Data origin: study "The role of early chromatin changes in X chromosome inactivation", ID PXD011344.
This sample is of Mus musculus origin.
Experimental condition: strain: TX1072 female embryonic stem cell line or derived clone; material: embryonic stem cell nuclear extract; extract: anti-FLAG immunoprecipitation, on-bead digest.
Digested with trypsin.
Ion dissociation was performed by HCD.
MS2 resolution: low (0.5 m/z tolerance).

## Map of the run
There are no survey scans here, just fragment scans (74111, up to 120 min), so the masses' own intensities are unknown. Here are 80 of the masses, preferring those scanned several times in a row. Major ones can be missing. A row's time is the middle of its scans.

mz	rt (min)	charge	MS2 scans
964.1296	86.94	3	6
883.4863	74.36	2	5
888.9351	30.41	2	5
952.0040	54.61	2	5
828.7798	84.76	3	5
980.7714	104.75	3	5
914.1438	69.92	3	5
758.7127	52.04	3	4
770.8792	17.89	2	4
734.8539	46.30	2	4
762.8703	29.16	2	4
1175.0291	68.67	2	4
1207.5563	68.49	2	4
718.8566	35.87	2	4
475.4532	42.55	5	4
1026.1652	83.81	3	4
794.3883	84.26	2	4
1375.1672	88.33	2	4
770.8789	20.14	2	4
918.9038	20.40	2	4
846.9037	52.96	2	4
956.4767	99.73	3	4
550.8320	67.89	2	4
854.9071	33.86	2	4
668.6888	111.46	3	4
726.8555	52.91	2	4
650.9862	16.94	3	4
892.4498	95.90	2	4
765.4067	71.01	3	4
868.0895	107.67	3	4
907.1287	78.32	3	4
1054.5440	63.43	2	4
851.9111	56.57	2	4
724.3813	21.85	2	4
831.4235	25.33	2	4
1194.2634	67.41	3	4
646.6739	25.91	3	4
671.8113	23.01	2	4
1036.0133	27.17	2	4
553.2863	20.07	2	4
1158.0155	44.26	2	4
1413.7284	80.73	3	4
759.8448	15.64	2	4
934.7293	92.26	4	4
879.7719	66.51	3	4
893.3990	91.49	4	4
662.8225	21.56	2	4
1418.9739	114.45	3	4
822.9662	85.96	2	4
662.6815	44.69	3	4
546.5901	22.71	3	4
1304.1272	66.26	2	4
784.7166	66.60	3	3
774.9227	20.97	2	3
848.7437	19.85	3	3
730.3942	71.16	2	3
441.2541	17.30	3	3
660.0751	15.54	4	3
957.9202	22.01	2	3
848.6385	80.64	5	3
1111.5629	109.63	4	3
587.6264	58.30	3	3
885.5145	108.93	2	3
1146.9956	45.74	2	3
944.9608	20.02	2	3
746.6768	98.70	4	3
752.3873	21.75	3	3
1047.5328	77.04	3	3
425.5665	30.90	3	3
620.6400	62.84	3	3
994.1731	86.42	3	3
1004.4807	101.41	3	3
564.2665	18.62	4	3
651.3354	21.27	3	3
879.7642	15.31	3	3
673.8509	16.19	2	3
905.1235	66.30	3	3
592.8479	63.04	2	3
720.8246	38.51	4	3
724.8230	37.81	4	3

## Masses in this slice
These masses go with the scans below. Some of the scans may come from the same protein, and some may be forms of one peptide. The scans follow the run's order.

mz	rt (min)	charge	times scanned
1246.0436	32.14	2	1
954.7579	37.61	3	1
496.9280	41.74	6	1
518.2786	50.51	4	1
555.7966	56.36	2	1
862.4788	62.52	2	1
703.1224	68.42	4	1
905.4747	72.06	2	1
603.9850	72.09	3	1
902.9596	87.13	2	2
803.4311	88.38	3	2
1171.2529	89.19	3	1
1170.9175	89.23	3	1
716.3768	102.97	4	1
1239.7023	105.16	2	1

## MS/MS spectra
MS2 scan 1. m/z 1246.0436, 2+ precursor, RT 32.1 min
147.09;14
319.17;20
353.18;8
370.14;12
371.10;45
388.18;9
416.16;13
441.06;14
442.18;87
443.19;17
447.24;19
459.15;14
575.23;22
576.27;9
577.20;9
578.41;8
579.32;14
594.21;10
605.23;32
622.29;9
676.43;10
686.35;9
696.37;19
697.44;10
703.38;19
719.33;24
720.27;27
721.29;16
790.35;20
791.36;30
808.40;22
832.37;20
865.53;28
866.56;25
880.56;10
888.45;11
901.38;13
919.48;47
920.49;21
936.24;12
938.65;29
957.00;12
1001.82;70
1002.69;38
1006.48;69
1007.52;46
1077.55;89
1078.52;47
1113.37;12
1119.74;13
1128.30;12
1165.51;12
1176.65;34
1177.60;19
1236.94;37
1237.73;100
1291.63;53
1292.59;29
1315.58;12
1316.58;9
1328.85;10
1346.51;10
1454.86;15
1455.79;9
What each peak is: 147.09 [y1], 319.17 [y3], 447.24 [y4], 575.23 [y5], 703.38 [y6], 832.37 [y7], 919.48 [y8], 1006.48 [y9], 1077.55 [y10], 1176.65 [y11], 1291.63 [y12], 388.18 [b4], 459.15 [b5], 622.29 [b6], 808.40 [b8], 1315.58 [b12], 686.35 [y6-NH3], 901.38 [y8-H2O], 370.14 [b4-H2O], 371.10 [b4-NH3], 442.18 [b5-NH3], 605.23 [b6-NH3], 719.33 [b7-H2O], 720.27 [b7-NH3], 790.35 [b8-H2O], 791.36 [b8-NH3], 594.21 [a6], 1236.94 [parent-H2O^2], 443.19 [b5-NH3+i], 576.27 [y5+i], 721.29 [b7-NH3+i], 920.49 [y8+i], 1007.52 [y9+i], 1078.52 [y10+i], 1177.60 [y11+i], 1292.59 [y12+i], 1316.58 [b12+i]
Best match: QGSDAYDAQTYDVASSEQQQTAK (99%)

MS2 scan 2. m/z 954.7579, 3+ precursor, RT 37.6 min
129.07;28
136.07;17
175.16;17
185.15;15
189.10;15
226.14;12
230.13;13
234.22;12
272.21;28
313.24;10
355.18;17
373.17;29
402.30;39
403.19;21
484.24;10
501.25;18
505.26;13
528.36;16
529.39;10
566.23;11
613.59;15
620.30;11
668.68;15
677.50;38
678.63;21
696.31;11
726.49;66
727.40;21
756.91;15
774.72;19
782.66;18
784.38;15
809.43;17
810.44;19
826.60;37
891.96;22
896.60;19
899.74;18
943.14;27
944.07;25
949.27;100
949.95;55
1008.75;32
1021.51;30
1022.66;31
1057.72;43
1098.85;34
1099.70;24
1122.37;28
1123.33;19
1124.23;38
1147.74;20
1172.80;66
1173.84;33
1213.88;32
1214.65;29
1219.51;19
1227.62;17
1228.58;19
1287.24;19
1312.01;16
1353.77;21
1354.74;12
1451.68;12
What each peak is: 234.22 [y2], 402.30 [y4], 1451.68 [y14], 726.49 [y14^2], 899.74 [y17^2], 1057.72 [y20^2], 1122.37 [y21^2], 1172.80 [y22^2], 1287.24 [y24^2], 189.10 [b2], 620.30 [b6], 1147.74 [b22^2], 129.07 [y1-H2O], 528.36 [y6-H3PO4], 1353.77 [y14-H3PO4], 1008.75 [y20-H3PO4^2], 1227.62 [y23-H2O^2], 272.21 [b3-H2O], 373.17 [b4-H2O], 501.25 [b5-H2O], 677.50 [y14-H3PO4^2 or y13^2]
Best match: STTTQTEADESFLPQGAQSKEGS[Phospho]PASK (90%); or STTTQTEADESFLPQGAQS[Phospho]KEGSPASK (5%)

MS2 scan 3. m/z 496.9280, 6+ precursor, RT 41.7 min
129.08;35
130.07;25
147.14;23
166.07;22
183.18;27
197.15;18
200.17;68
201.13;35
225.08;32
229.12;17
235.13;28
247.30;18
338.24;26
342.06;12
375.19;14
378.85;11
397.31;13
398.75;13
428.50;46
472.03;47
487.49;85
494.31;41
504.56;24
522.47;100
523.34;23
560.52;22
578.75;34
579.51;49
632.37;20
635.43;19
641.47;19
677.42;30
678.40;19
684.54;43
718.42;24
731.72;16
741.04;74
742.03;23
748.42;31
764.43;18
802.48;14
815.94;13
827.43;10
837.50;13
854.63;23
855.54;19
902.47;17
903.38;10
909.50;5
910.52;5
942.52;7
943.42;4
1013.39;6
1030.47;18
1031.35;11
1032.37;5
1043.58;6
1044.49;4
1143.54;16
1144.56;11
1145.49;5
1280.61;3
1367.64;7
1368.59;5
What each peak is: 147.14 [y1], 397.31 [y3], 494.31 [y4], 718.42 [y6], 942.52 [y8], 472.03 [y8^2], 1043.58 [y9], 522.47 [y9^2], 578.75 [y10^2], 635.43 [y11^2], 854.63 [b15^2], 129.08 [y1-H2O], 837.50 [y7-H2O], 1367.64 [y12-NH3], 200.17 [a2], 428.50 [y7^2 or b4], 943.42 [y8+i], 1044.49 [y9+i], 1368.59 [y12-NH3+i]
Best match: NLLSHLQTGRDLEDDIITSHSHPHIK (90%)

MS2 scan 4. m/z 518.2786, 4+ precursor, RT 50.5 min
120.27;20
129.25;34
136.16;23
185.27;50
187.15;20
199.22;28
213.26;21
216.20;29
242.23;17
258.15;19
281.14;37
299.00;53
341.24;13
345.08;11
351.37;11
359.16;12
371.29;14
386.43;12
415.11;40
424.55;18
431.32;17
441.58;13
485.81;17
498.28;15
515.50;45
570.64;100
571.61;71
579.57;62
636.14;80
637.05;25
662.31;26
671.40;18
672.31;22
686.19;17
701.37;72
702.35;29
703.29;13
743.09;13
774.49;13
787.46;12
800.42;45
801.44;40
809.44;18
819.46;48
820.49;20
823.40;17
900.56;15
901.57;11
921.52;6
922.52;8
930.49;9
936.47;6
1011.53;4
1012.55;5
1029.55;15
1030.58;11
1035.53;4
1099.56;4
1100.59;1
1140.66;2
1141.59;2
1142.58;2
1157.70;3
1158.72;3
What each peak is: 431.32 [y3], 216.20 [y3^2], 345.08 [y5^2], 900.56 [y7], 1029.55 [y8], 515.50 [y8^2], 1157.70 [y9], 579.57 [y9^2], 636.14 [y10^2], 424.55 [y10^3], 743.09 [y12^2], 386.43 [b3], 258.15 [b4^2], 701.37 [b6], 351.37 [b6^2], 800.42 [b7], 671.40 [y5-NH3], 1011.53 [y8-H2O], 1012.55 [y8-NH3], 1140.66 [y9-NH3], 498.28 [b4-NH3], 129.25 [b2^2 or y1-H2O], 702.35 [b6+i], 901.57 [y7+i], 1030.58 [y8+i], 1141.59 [y9-NH3+i]
Best match: KQEEADVIQEVLEKHFK (99%)

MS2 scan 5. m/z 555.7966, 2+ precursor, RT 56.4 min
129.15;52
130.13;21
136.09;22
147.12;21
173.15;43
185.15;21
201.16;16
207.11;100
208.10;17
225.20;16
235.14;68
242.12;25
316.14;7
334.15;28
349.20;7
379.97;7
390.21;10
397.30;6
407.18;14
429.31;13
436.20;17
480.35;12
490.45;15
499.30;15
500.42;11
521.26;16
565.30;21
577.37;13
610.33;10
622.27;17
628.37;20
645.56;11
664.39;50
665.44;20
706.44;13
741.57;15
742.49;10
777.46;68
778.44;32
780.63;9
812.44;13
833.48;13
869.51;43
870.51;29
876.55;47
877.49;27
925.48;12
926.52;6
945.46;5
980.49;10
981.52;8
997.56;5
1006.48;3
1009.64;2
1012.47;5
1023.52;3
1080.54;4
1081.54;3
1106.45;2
What each peak is: 147.12 [y1], 349.20 [y3], 436.20 [y4], 565.30 [y5], 664.39 [y6], 777.46 [y7], 876.55 [y8], 1023.52 [y9], 235.14 [b2], 334.15 [b3], 129.15 [y1-H2O], 1006.48 [y9-NH3], 316.14 [b3-H2O], 429.31 [b4-H2O], 207.11 [a2], 833.48 [a8], 665.44 [y6+i], 778.44 [y7+i], 877.49 [y8+i]
Best match: SFVLVESVCK (99%)

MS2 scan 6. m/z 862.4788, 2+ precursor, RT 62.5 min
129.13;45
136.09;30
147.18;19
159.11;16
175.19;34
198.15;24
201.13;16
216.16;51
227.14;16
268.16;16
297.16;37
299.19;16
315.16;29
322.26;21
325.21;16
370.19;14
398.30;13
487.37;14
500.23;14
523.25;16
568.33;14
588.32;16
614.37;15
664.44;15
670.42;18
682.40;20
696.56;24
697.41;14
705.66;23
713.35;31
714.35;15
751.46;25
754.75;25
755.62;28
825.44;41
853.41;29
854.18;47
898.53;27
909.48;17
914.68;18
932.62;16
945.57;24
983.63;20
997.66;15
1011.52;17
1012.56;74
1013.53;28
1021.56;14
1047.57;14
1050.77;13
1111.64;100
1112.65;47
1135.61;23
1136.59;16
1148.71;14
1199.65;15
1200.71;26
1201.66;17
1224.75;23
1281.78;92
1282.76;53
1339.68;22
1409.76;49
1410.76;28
What each peak is: 147.18 [y1], 487.37 [y4], 588.32 [y5], 751.46 [y6], 898.53 [y7], 1012.56 [y8], 1111.64 [y9], 1224.75 [y10], 1281.78 [y11], 1409.76 [y12], 705.66 [y12^2], 216.16 [b2], 315.16 [b3], 500.23 [b5], 129.13 [y1-H2O], 398.30 [y3-H2O], 696.56 [y12-H2O^2], 198.15 [b2-H2O], 297.16 [b3-H2O], 945.57 [a9], 853.41 [parent-H2O^2], 136.09 [immonium Y], 1013.53 [y8+i], 1112.65 [y9+i], 1282.76 [y11+i], 1410.76 [y12+i]
Best match: NTVQGIVNFYTALRK (99%)

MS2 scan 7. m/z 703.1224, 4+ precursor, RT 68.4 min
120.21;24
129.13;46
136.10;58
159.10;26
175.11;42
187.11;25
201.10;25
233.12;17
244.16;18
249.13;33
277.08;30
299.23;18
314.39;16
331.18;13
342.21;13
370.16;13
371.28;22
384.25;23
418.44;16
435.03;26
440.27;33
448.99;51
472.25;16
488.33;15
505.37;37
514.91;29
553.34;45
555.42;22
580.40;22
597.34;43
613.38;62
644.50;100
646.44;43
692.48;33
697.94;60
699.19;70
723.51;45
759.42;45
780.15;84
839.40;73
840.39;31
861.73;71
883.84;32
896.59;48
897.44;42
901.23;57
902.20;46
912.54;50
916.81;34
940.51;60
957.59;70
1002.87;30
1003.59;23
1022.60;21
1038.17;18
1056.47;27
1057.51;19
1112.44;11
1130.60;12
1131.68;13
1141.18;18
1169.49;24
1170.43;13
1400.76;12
What each peak is: 175.11 [y1], 440.27 [y3], 553.34 [y4], 384.25 [y6^2], 896.59 [y7], 505.37 [y8^2], 613.38 [y10^2], 883.84 [y15^2], 136.10 [b2^2], 646.44 [b5], 759.42 [b6], 644.50 [b10^2], 1400.76 [b11], 901.23 [b15^2], 1130.60 [a9], 448.99 [b7^2 or y7^2], 957.59 [y16^2 or b16^2], 120.21 [immonium F]
Best match: NRFVELHFDELPSSELETILHKR (99%)

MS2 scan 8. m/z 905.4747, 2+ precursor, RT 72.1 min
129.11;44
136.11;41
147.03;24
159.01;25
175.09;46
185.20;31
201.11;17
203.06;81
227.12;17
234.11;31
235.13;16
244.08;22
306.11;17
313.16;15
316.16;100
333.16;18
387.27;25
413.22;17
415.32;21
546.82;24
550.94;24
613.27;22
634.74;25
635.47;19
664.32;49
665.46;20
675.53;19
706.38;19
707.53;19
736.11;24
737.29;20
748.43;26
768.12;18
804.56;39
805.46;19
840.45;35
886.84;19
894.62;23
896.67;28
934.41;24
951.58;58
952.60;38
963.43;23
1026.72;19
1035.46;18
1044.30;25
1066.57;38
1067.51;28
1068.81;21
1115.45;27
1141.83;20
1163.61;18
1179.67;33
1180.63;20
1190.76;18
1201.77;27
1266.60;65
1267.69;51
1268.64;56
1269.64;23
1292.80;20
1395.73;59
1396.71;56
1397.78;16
What each peak is: 147.03 [y1], 234.11 [y2], 333.16 [y3], 675.53 [y6], 951.58 [y8], 1066.57 [y9], 1179.67 [y10], 1266.60 [y11], 1395.73 [y12], 804.56 [y14^2], 840.45 [y15^2], 203.06 [b2], 316.16 [b3], 415.32 [b4], 129.11 [y1-H2O], 613.27 [b6-H2O], 175.09 [a2], 387.27 [a4], 896.67 [parent-H2O^2], 136.11 [immonium Y], 952.60 [y8+i], 1067.51 [y9+i], 1180.63 [y10+i], 1267.69 [y11+i], 1396.71 [y12+i]
Best match: MALVESLDYLRGEVSK (99%)

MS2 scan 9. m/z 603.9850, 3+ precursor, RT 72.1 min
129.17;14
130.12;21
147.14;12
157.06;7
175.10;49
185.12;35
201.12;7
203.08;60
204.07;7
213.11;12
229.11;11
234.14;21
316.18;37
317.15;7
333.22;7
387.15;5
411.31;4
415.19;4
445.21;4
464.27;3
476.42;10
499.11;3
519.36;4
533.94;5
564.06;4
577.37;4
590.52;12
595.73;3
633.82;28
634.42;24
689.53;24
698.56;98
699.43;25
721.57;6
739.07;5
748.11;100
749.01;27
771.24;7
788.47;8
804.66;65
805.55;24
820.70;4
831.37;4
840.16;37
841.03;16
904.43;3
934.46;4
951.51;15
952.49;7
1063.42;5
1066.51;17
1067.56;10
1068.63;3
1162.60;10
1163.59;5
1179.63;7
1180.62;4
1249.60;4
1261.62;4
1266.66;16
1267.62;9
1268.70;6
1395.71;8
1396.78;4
Same neutral mass as scan 8, in a different charge state and at about the same time. Shared peaks include scan 8's y3, y8, y9, y10, y11, y12, y14^2 and y15^2.
What each peak is: 147.14 [y1], 234.14 [y2], 333.22 [y3], 519.36 [y5], 788.47 [y7], 951.51 [y8], 476.42 [y8^2], 1066.51 [y9], 533.94 [y9^2], 1179.63 [y10], 590.52 [y10^2], 1266.66 [y11], 633.82 [y11^2], 1395.71 [y12], 698.56 [y12^2], 748.11 [y13^2], 804.66 [y14^2], 840.16 [y15^2], 203.08 [b2], 316.18 [b3], 415.19 [b4], 129.17 [y1-H2O], 130.12 [y1-NH3], 445.21 [y4-NH3], 934.46 [y8-NH3], 1162.60 [y10-NH3], 1249.60 [y11-NH3], 689.53 [y12-H2O^2], 185.12 [b2-H2O], 175.10 [a2], 952.49 [y8+i], 1067.56 [y9+i], 1163.59 [y10-NH3+i], 1180.62 [y10+i], 1267.62 [y11+i], 1396.78 [y12+i]
Best match: MALVESLDYLRGEVSK (99%)

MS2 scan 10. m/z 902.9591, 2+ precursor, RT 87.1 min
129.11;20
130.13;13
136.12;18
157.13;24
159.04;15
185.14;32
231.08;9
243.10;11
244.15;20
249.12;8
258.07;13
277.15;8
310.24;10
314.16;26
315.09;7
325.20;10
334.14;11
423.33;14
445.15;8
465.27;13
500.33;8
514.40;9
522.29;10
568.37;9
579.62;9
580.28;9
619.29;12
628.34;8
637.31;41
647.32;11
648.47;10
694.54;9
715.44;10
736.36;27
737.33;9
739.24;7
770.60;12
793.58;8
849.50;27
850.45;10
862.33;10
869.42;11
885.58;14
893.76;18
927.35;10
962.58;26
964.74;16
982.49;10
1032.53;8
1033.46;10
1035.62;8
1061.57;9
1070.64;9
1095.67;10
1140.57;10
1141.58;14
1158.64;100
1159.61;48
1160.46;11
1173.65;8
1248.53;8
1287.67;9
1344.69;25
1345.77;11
What each peak is: 465.27 [y5], 580.28 [y6], 637.31 [y7], 736.36 [y8], 849.50 [y9], 962.58 [y10], 1061.57 [y11], 1158.64 [y12], 1287.67 [y13], 1344.69 [y14], 185.14 [b2], 314.16 [b3], 647.32 [b6], 129.11 [y1-H2O], 1141.58 [y12-NH3], 500.33 [b5-H2O], 157.13 [a2], 619.29 [a6 or y7-H2O], 737.33 [y8+i], 850.45 [y9+i], 1159.61 [y12+i], 1345.77 [y14+i]
Best match: ALEFGEPVLLVGDTGCGK (99%)

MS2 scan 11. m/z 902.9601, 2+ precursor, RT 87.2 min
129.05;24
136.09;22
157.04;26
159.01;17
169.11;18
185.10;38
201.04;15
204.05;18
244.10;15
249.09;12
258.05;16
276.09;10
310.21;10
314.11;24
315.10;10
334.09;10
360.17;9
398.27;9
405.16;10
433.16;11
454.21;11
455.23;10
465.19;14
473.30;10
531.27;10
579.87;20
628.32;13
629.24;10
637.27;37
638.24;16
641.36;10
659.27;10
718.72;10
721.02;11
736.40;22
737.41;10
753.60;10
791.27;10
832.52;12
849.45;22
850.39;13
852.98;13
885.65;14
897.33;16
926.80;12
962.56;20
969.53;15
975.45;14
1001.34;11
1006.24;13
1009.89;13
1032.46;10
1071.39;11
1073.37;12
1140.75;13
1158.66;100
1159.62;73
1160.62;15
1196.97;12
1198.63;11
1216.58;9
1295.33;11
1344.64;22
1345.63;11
Same precursor as scan 10 and at about the same time. Recurring here: that scan's b3, y5, y7, y8, y9, y10, y12 and y14.
What each peak is: 204.05 [y2], 465.19 [y5], 637.27 [y7], 736.40 [y8], 849.45 [y9], 962.56 [y10], 531.27 [y11^2], 1158.66 [y12], 579.87 [y12^2], 1344.64 [y14], 185.10 [b2], 314.11 [b3], 129.05 [y1-H2O], 157.04 [a2], 433.16 [a4], 638.24 [y7+i], 737.41 [y8+i], 850.39 [y9+i], 1159.62 [y12+i], 1345.63 [y14+i]
Best match: ALEFGEPVLLVGDTGCGK (99%)

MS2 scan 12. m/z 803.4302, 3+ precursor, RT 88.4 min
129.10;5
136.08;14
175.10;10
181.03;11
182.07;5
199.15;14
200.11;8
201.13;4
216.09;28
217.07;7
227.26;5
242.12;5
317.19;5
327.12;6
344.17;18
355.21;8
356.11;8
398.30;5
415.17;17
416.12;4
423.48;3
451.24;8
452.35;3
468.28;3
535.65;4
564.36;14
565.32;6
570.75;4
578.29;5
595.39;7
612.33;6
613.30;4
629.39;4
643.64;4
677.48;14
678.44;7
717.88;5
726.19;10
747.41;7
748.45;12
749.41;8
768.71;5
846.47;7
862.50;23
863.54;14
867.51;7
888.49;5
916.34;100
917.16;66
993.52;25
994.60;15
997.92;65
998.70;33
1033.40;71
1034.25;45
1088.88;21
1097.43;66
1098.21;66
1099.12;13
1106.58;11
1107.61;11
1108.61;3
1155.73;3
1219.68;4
What each peak is: 175.10 [y1], 451.24 [y3], 564.36 [y4], 677.48 [y5], 748.45 [y6], 862.50 [y7], 993.52 [y8], 1106.58 [y9], 1219.68 [y10], 867.51 [y14^2], 916.34 [y15^2], 997.92 [y16^2], 1033.40 [y17^2], 1097.43 [y18^2], 216.09 [b2], 344.17 [b3], 415.17 [b4], 578.29 [b5], 595.39 [b10^2], 327.12 [b3-NH3], 136.08 [immonium Y], 416.12 [b4+i], 452.35 [y3+i], 565.32 [y4+i], 678.44 [y5+i], 863.54 [y7+i], 994.60 [y8+i]
Best match: SQQAYPTREQLLMNALLYLR (99%)

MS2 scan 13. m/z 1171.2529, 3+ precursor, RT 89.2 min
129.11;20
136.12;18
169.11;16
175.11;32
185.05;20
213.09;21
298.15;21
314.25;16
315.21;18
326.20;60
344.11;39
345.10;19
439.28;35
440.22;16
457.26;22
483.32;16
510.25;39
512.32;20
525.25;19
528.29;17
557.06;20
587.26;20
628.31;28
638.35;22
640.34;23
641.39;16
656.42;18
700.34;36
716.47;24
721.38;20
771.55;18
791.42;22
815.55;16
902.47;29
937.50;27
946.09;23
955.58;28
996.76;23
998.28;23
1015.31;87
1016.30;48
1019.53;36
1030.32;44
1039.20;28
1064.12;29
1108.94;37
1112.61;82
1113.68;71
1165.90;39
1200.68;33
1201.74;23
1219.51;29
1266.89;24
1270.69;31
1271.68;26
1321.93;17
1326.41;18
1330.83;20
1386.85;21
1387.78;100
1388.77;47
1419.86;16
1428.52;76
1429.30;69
What each peak is: 175.11 [y1], 587.26 [y5], 716.47 [y6], 815.55 [y7], 902.47 [y8], 1112.61 [y10], 557.06 [y10^2], 1270.69 [y12], 937.50 [y17^2], 1108.94 [y21^2], 1428.52 [y26^2], 344.11 [b3], 457.26 [b4], 528.29 [b5], 656.42 [b6], 512.32 [y4-H2O], 213.09 [b2-H2O], 326.20 [b3-H2O], 439.28 [b4-H2O], 510.25 [b5-H2O], 638.35 [b6-H2O], 628.31 [a6], 1113.68 [y10+i], 1271.68 [y12+i]
Best match: ETLLAQPVEWKPSGTEQCQDASPLSVEGELLR via the M+1 peak (80%)

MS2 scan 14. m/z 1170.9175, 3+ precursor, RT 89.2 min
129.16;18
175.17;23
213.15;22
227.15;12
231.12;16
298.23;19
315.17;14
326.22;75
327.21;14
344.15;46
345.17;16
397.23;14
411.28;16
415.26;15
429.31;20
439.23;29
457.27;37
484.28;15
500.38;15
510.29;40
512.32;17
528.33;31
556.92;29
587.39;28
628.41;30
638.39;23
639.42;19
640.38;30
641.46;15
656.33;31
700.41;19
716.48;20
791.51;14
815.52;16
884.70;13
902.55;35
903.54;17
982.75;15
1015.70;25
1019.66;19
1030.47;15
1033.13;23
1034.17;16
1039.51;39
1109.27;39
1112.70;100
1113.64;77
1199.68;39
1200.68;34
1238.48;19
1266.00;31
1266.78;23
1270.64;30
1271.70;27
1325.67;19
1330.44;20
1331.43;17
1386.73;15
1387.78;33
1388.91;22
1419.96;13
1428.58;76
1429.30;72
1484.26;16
What each peak is: 175.17 [y1], 587.39 [y5], 716.48 [y6], 815.52 [y7], 902.55 [y8], 1015.70 [y9], 1112.70 [y10], 556.92 [y10^2], 1199.68 [y11], 1270.64 [y12], 1266.00 [y23^2], 1330.44 [y24^2], 1428.58 [y26^2], 231.12 [b2], 344.15 [b3], 457.27 [b4], 528.33 [b5], 656.33 [b6], 512.32 [y4-H2O], 213.15 [b2-H2O], 326.22 [b3-H2O], 439.23 [b4-H2O], 510.29 [b5-H2O], 638.39 [b6-H2O], 429.31 [a4], 628.41 [a6], 903.54 [y8+i], 1113.64 [y10+i], 1200.68 [y11+i], 1271.70 [y12+i]
Best match: ETLLAQPVEWKPSGTEQCQDASPLSVEGELLR (99%)

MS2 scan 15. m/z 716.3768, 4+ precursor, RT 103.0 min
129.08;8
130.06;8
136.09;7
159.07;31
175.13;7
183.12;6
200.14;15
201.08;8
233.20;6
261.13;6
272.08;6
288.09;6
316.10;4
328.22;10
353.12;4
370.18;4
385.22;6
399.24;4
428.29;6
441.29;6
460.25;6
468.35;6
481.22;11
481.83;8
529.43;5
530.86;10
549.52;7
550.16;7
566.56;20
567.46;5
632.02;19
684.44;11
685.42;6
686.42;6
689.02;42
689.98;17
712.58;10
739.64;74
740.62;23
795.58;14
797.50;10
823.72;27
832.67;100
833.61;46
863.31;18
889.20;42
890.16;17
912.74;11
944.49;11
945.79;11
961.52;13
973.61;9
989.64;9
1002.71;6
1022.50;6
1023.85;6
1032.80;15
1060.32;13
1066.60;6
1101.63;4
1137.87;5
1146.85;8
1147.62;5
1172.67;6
What each peak is: 175.13 [y1], 961.52 [y8], 481.22 [y8^2], 530.86 [y9^2], 566.56 [y10^2], 632.02 [y11^2], 689.02 [y12^2], 739.64 [y13^2], 832.67 [y14^2], 889.20 [y15^2], 945.79 [y16^2], 1032.80 [y18^2], 1146.85 [y20^2], 200.14 [b2], 328.22 [b3], 441.29 [b4], 684.44 [b6], 797.50 [b7], 944.49 [y8-NH3], 183.12 [b2-NH3], 1066.60 [b10-H2O], 159.07 [immonium W], 685.42 [b6+i]
Best match: AQQLQDISSLLWTNMAVPSVAEFRR via the M+2 peak (95%)

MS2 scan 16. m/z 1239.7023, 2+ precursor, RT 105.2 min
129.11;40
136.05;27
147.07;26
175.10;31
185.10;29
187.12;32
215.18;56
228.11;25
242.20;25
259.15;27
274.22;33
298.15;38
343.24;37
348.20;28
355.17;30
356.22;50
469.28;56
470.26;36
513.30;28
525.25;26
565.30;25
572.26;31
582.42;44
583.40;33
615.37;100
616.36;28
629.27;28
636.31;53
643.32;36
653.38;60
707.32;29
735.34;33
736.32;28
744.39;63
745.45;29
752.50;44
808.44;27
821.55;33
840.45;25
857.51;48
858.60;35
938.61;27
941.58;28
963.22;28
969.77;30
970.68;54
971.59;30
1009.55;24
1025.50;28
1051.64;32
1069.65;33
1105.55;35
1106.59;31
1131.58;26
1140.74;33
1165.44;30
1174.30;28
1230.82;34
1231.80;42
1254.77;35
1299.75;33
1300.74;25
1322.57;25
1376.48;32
What each peak is: 147.07 [y1], 348.20 [y4], 615.37 [y7], 744.39 [y8], 857.51 [y9], 970.68 [y10], 1069.65 [y11], 1140.74 [y12], 1254.77 [y13], 228.11 [b2], 356.22 [b3], 469.28 [b4], 582.42 [b5], 653.38 [b6], 752.50 [b7], 938.61 [b9], 1009.55 [b10], 129.11 [y1-H2O], 840.45 [y9-NH3], 565.30 [b5-NH3], 821.55 [b8-H2O], 1230.82 [parent-H2O^2], 616.36 [y7+i], 745.45 [y8+i], 971.59 [y10+i]
Best match: NLQLLAVSVASQNAVLLEGPIGSGK (99%)

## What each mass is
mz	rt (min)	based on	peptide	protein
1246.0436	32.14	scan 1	QGSDAYDAQTYDVASSEQQQTAK	Mdn1
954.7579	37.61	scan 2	STTTQTEADESFLPQGAQSKEGS[Phospho]PASK (site uncertain)	Fam83d
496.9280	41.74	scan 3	NLLSHLQTGRDLEDDIITSHSHPHIK	Mdn1
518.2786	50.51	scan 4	KQEEADVIQEVLEKHFK	Mdn1
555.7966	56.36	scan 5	SFVLVESVCK	Mdn1
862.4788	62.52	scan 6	NTVQGIVNFYTALRK	Mdn1
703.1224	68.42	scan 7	NRFVELHFDELPSSELETILHKR	Mdn1
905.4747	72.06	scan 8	MALVESLDYLRGEVSK	Mdn1
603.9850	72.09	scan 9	MALVESLDYLRGEVSK	Mdn1
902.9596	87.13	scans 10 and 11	ALEFGEPVLLVGDTGCGK	Mdn1
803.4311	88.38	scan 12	SQQAYPTREQLLMNALLYLR	Mdn1
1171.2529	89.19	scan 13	ETLLAQPVEWKPSGTEQCQDASPLSVEGELLR via the M+1 peak (uncertain)	Mdn1, if the peptide is right
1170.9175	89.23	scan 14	ETLLAQPVEWKPSGTEQCQDASPLSVEGELLR	Mdn1
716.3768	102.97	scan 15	AQQLQDISSLLWTNMAVPSVAEFRR via the M+2 peak	Mdn1
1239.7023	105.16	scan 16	NLQLLAVSVASQNAVLLEGPIGSGK	Mdn1

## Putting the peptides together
- Scans 1, 3, 4, 5, 6, 7, 8, 9, 10, 11, 12, 14, 15 and 16: 12 peptides of Midasin (Mdn1, A2ANY6). These scans cover residues 301-335, 928-942, 1209-1231, 1308-1324, 1375-1392, 3097-3121, 3261-3286, 3479-3498, 4015-4046, 4447-4462 and 5147-5169 of its 5589 residues. Scan 13 may belong here too.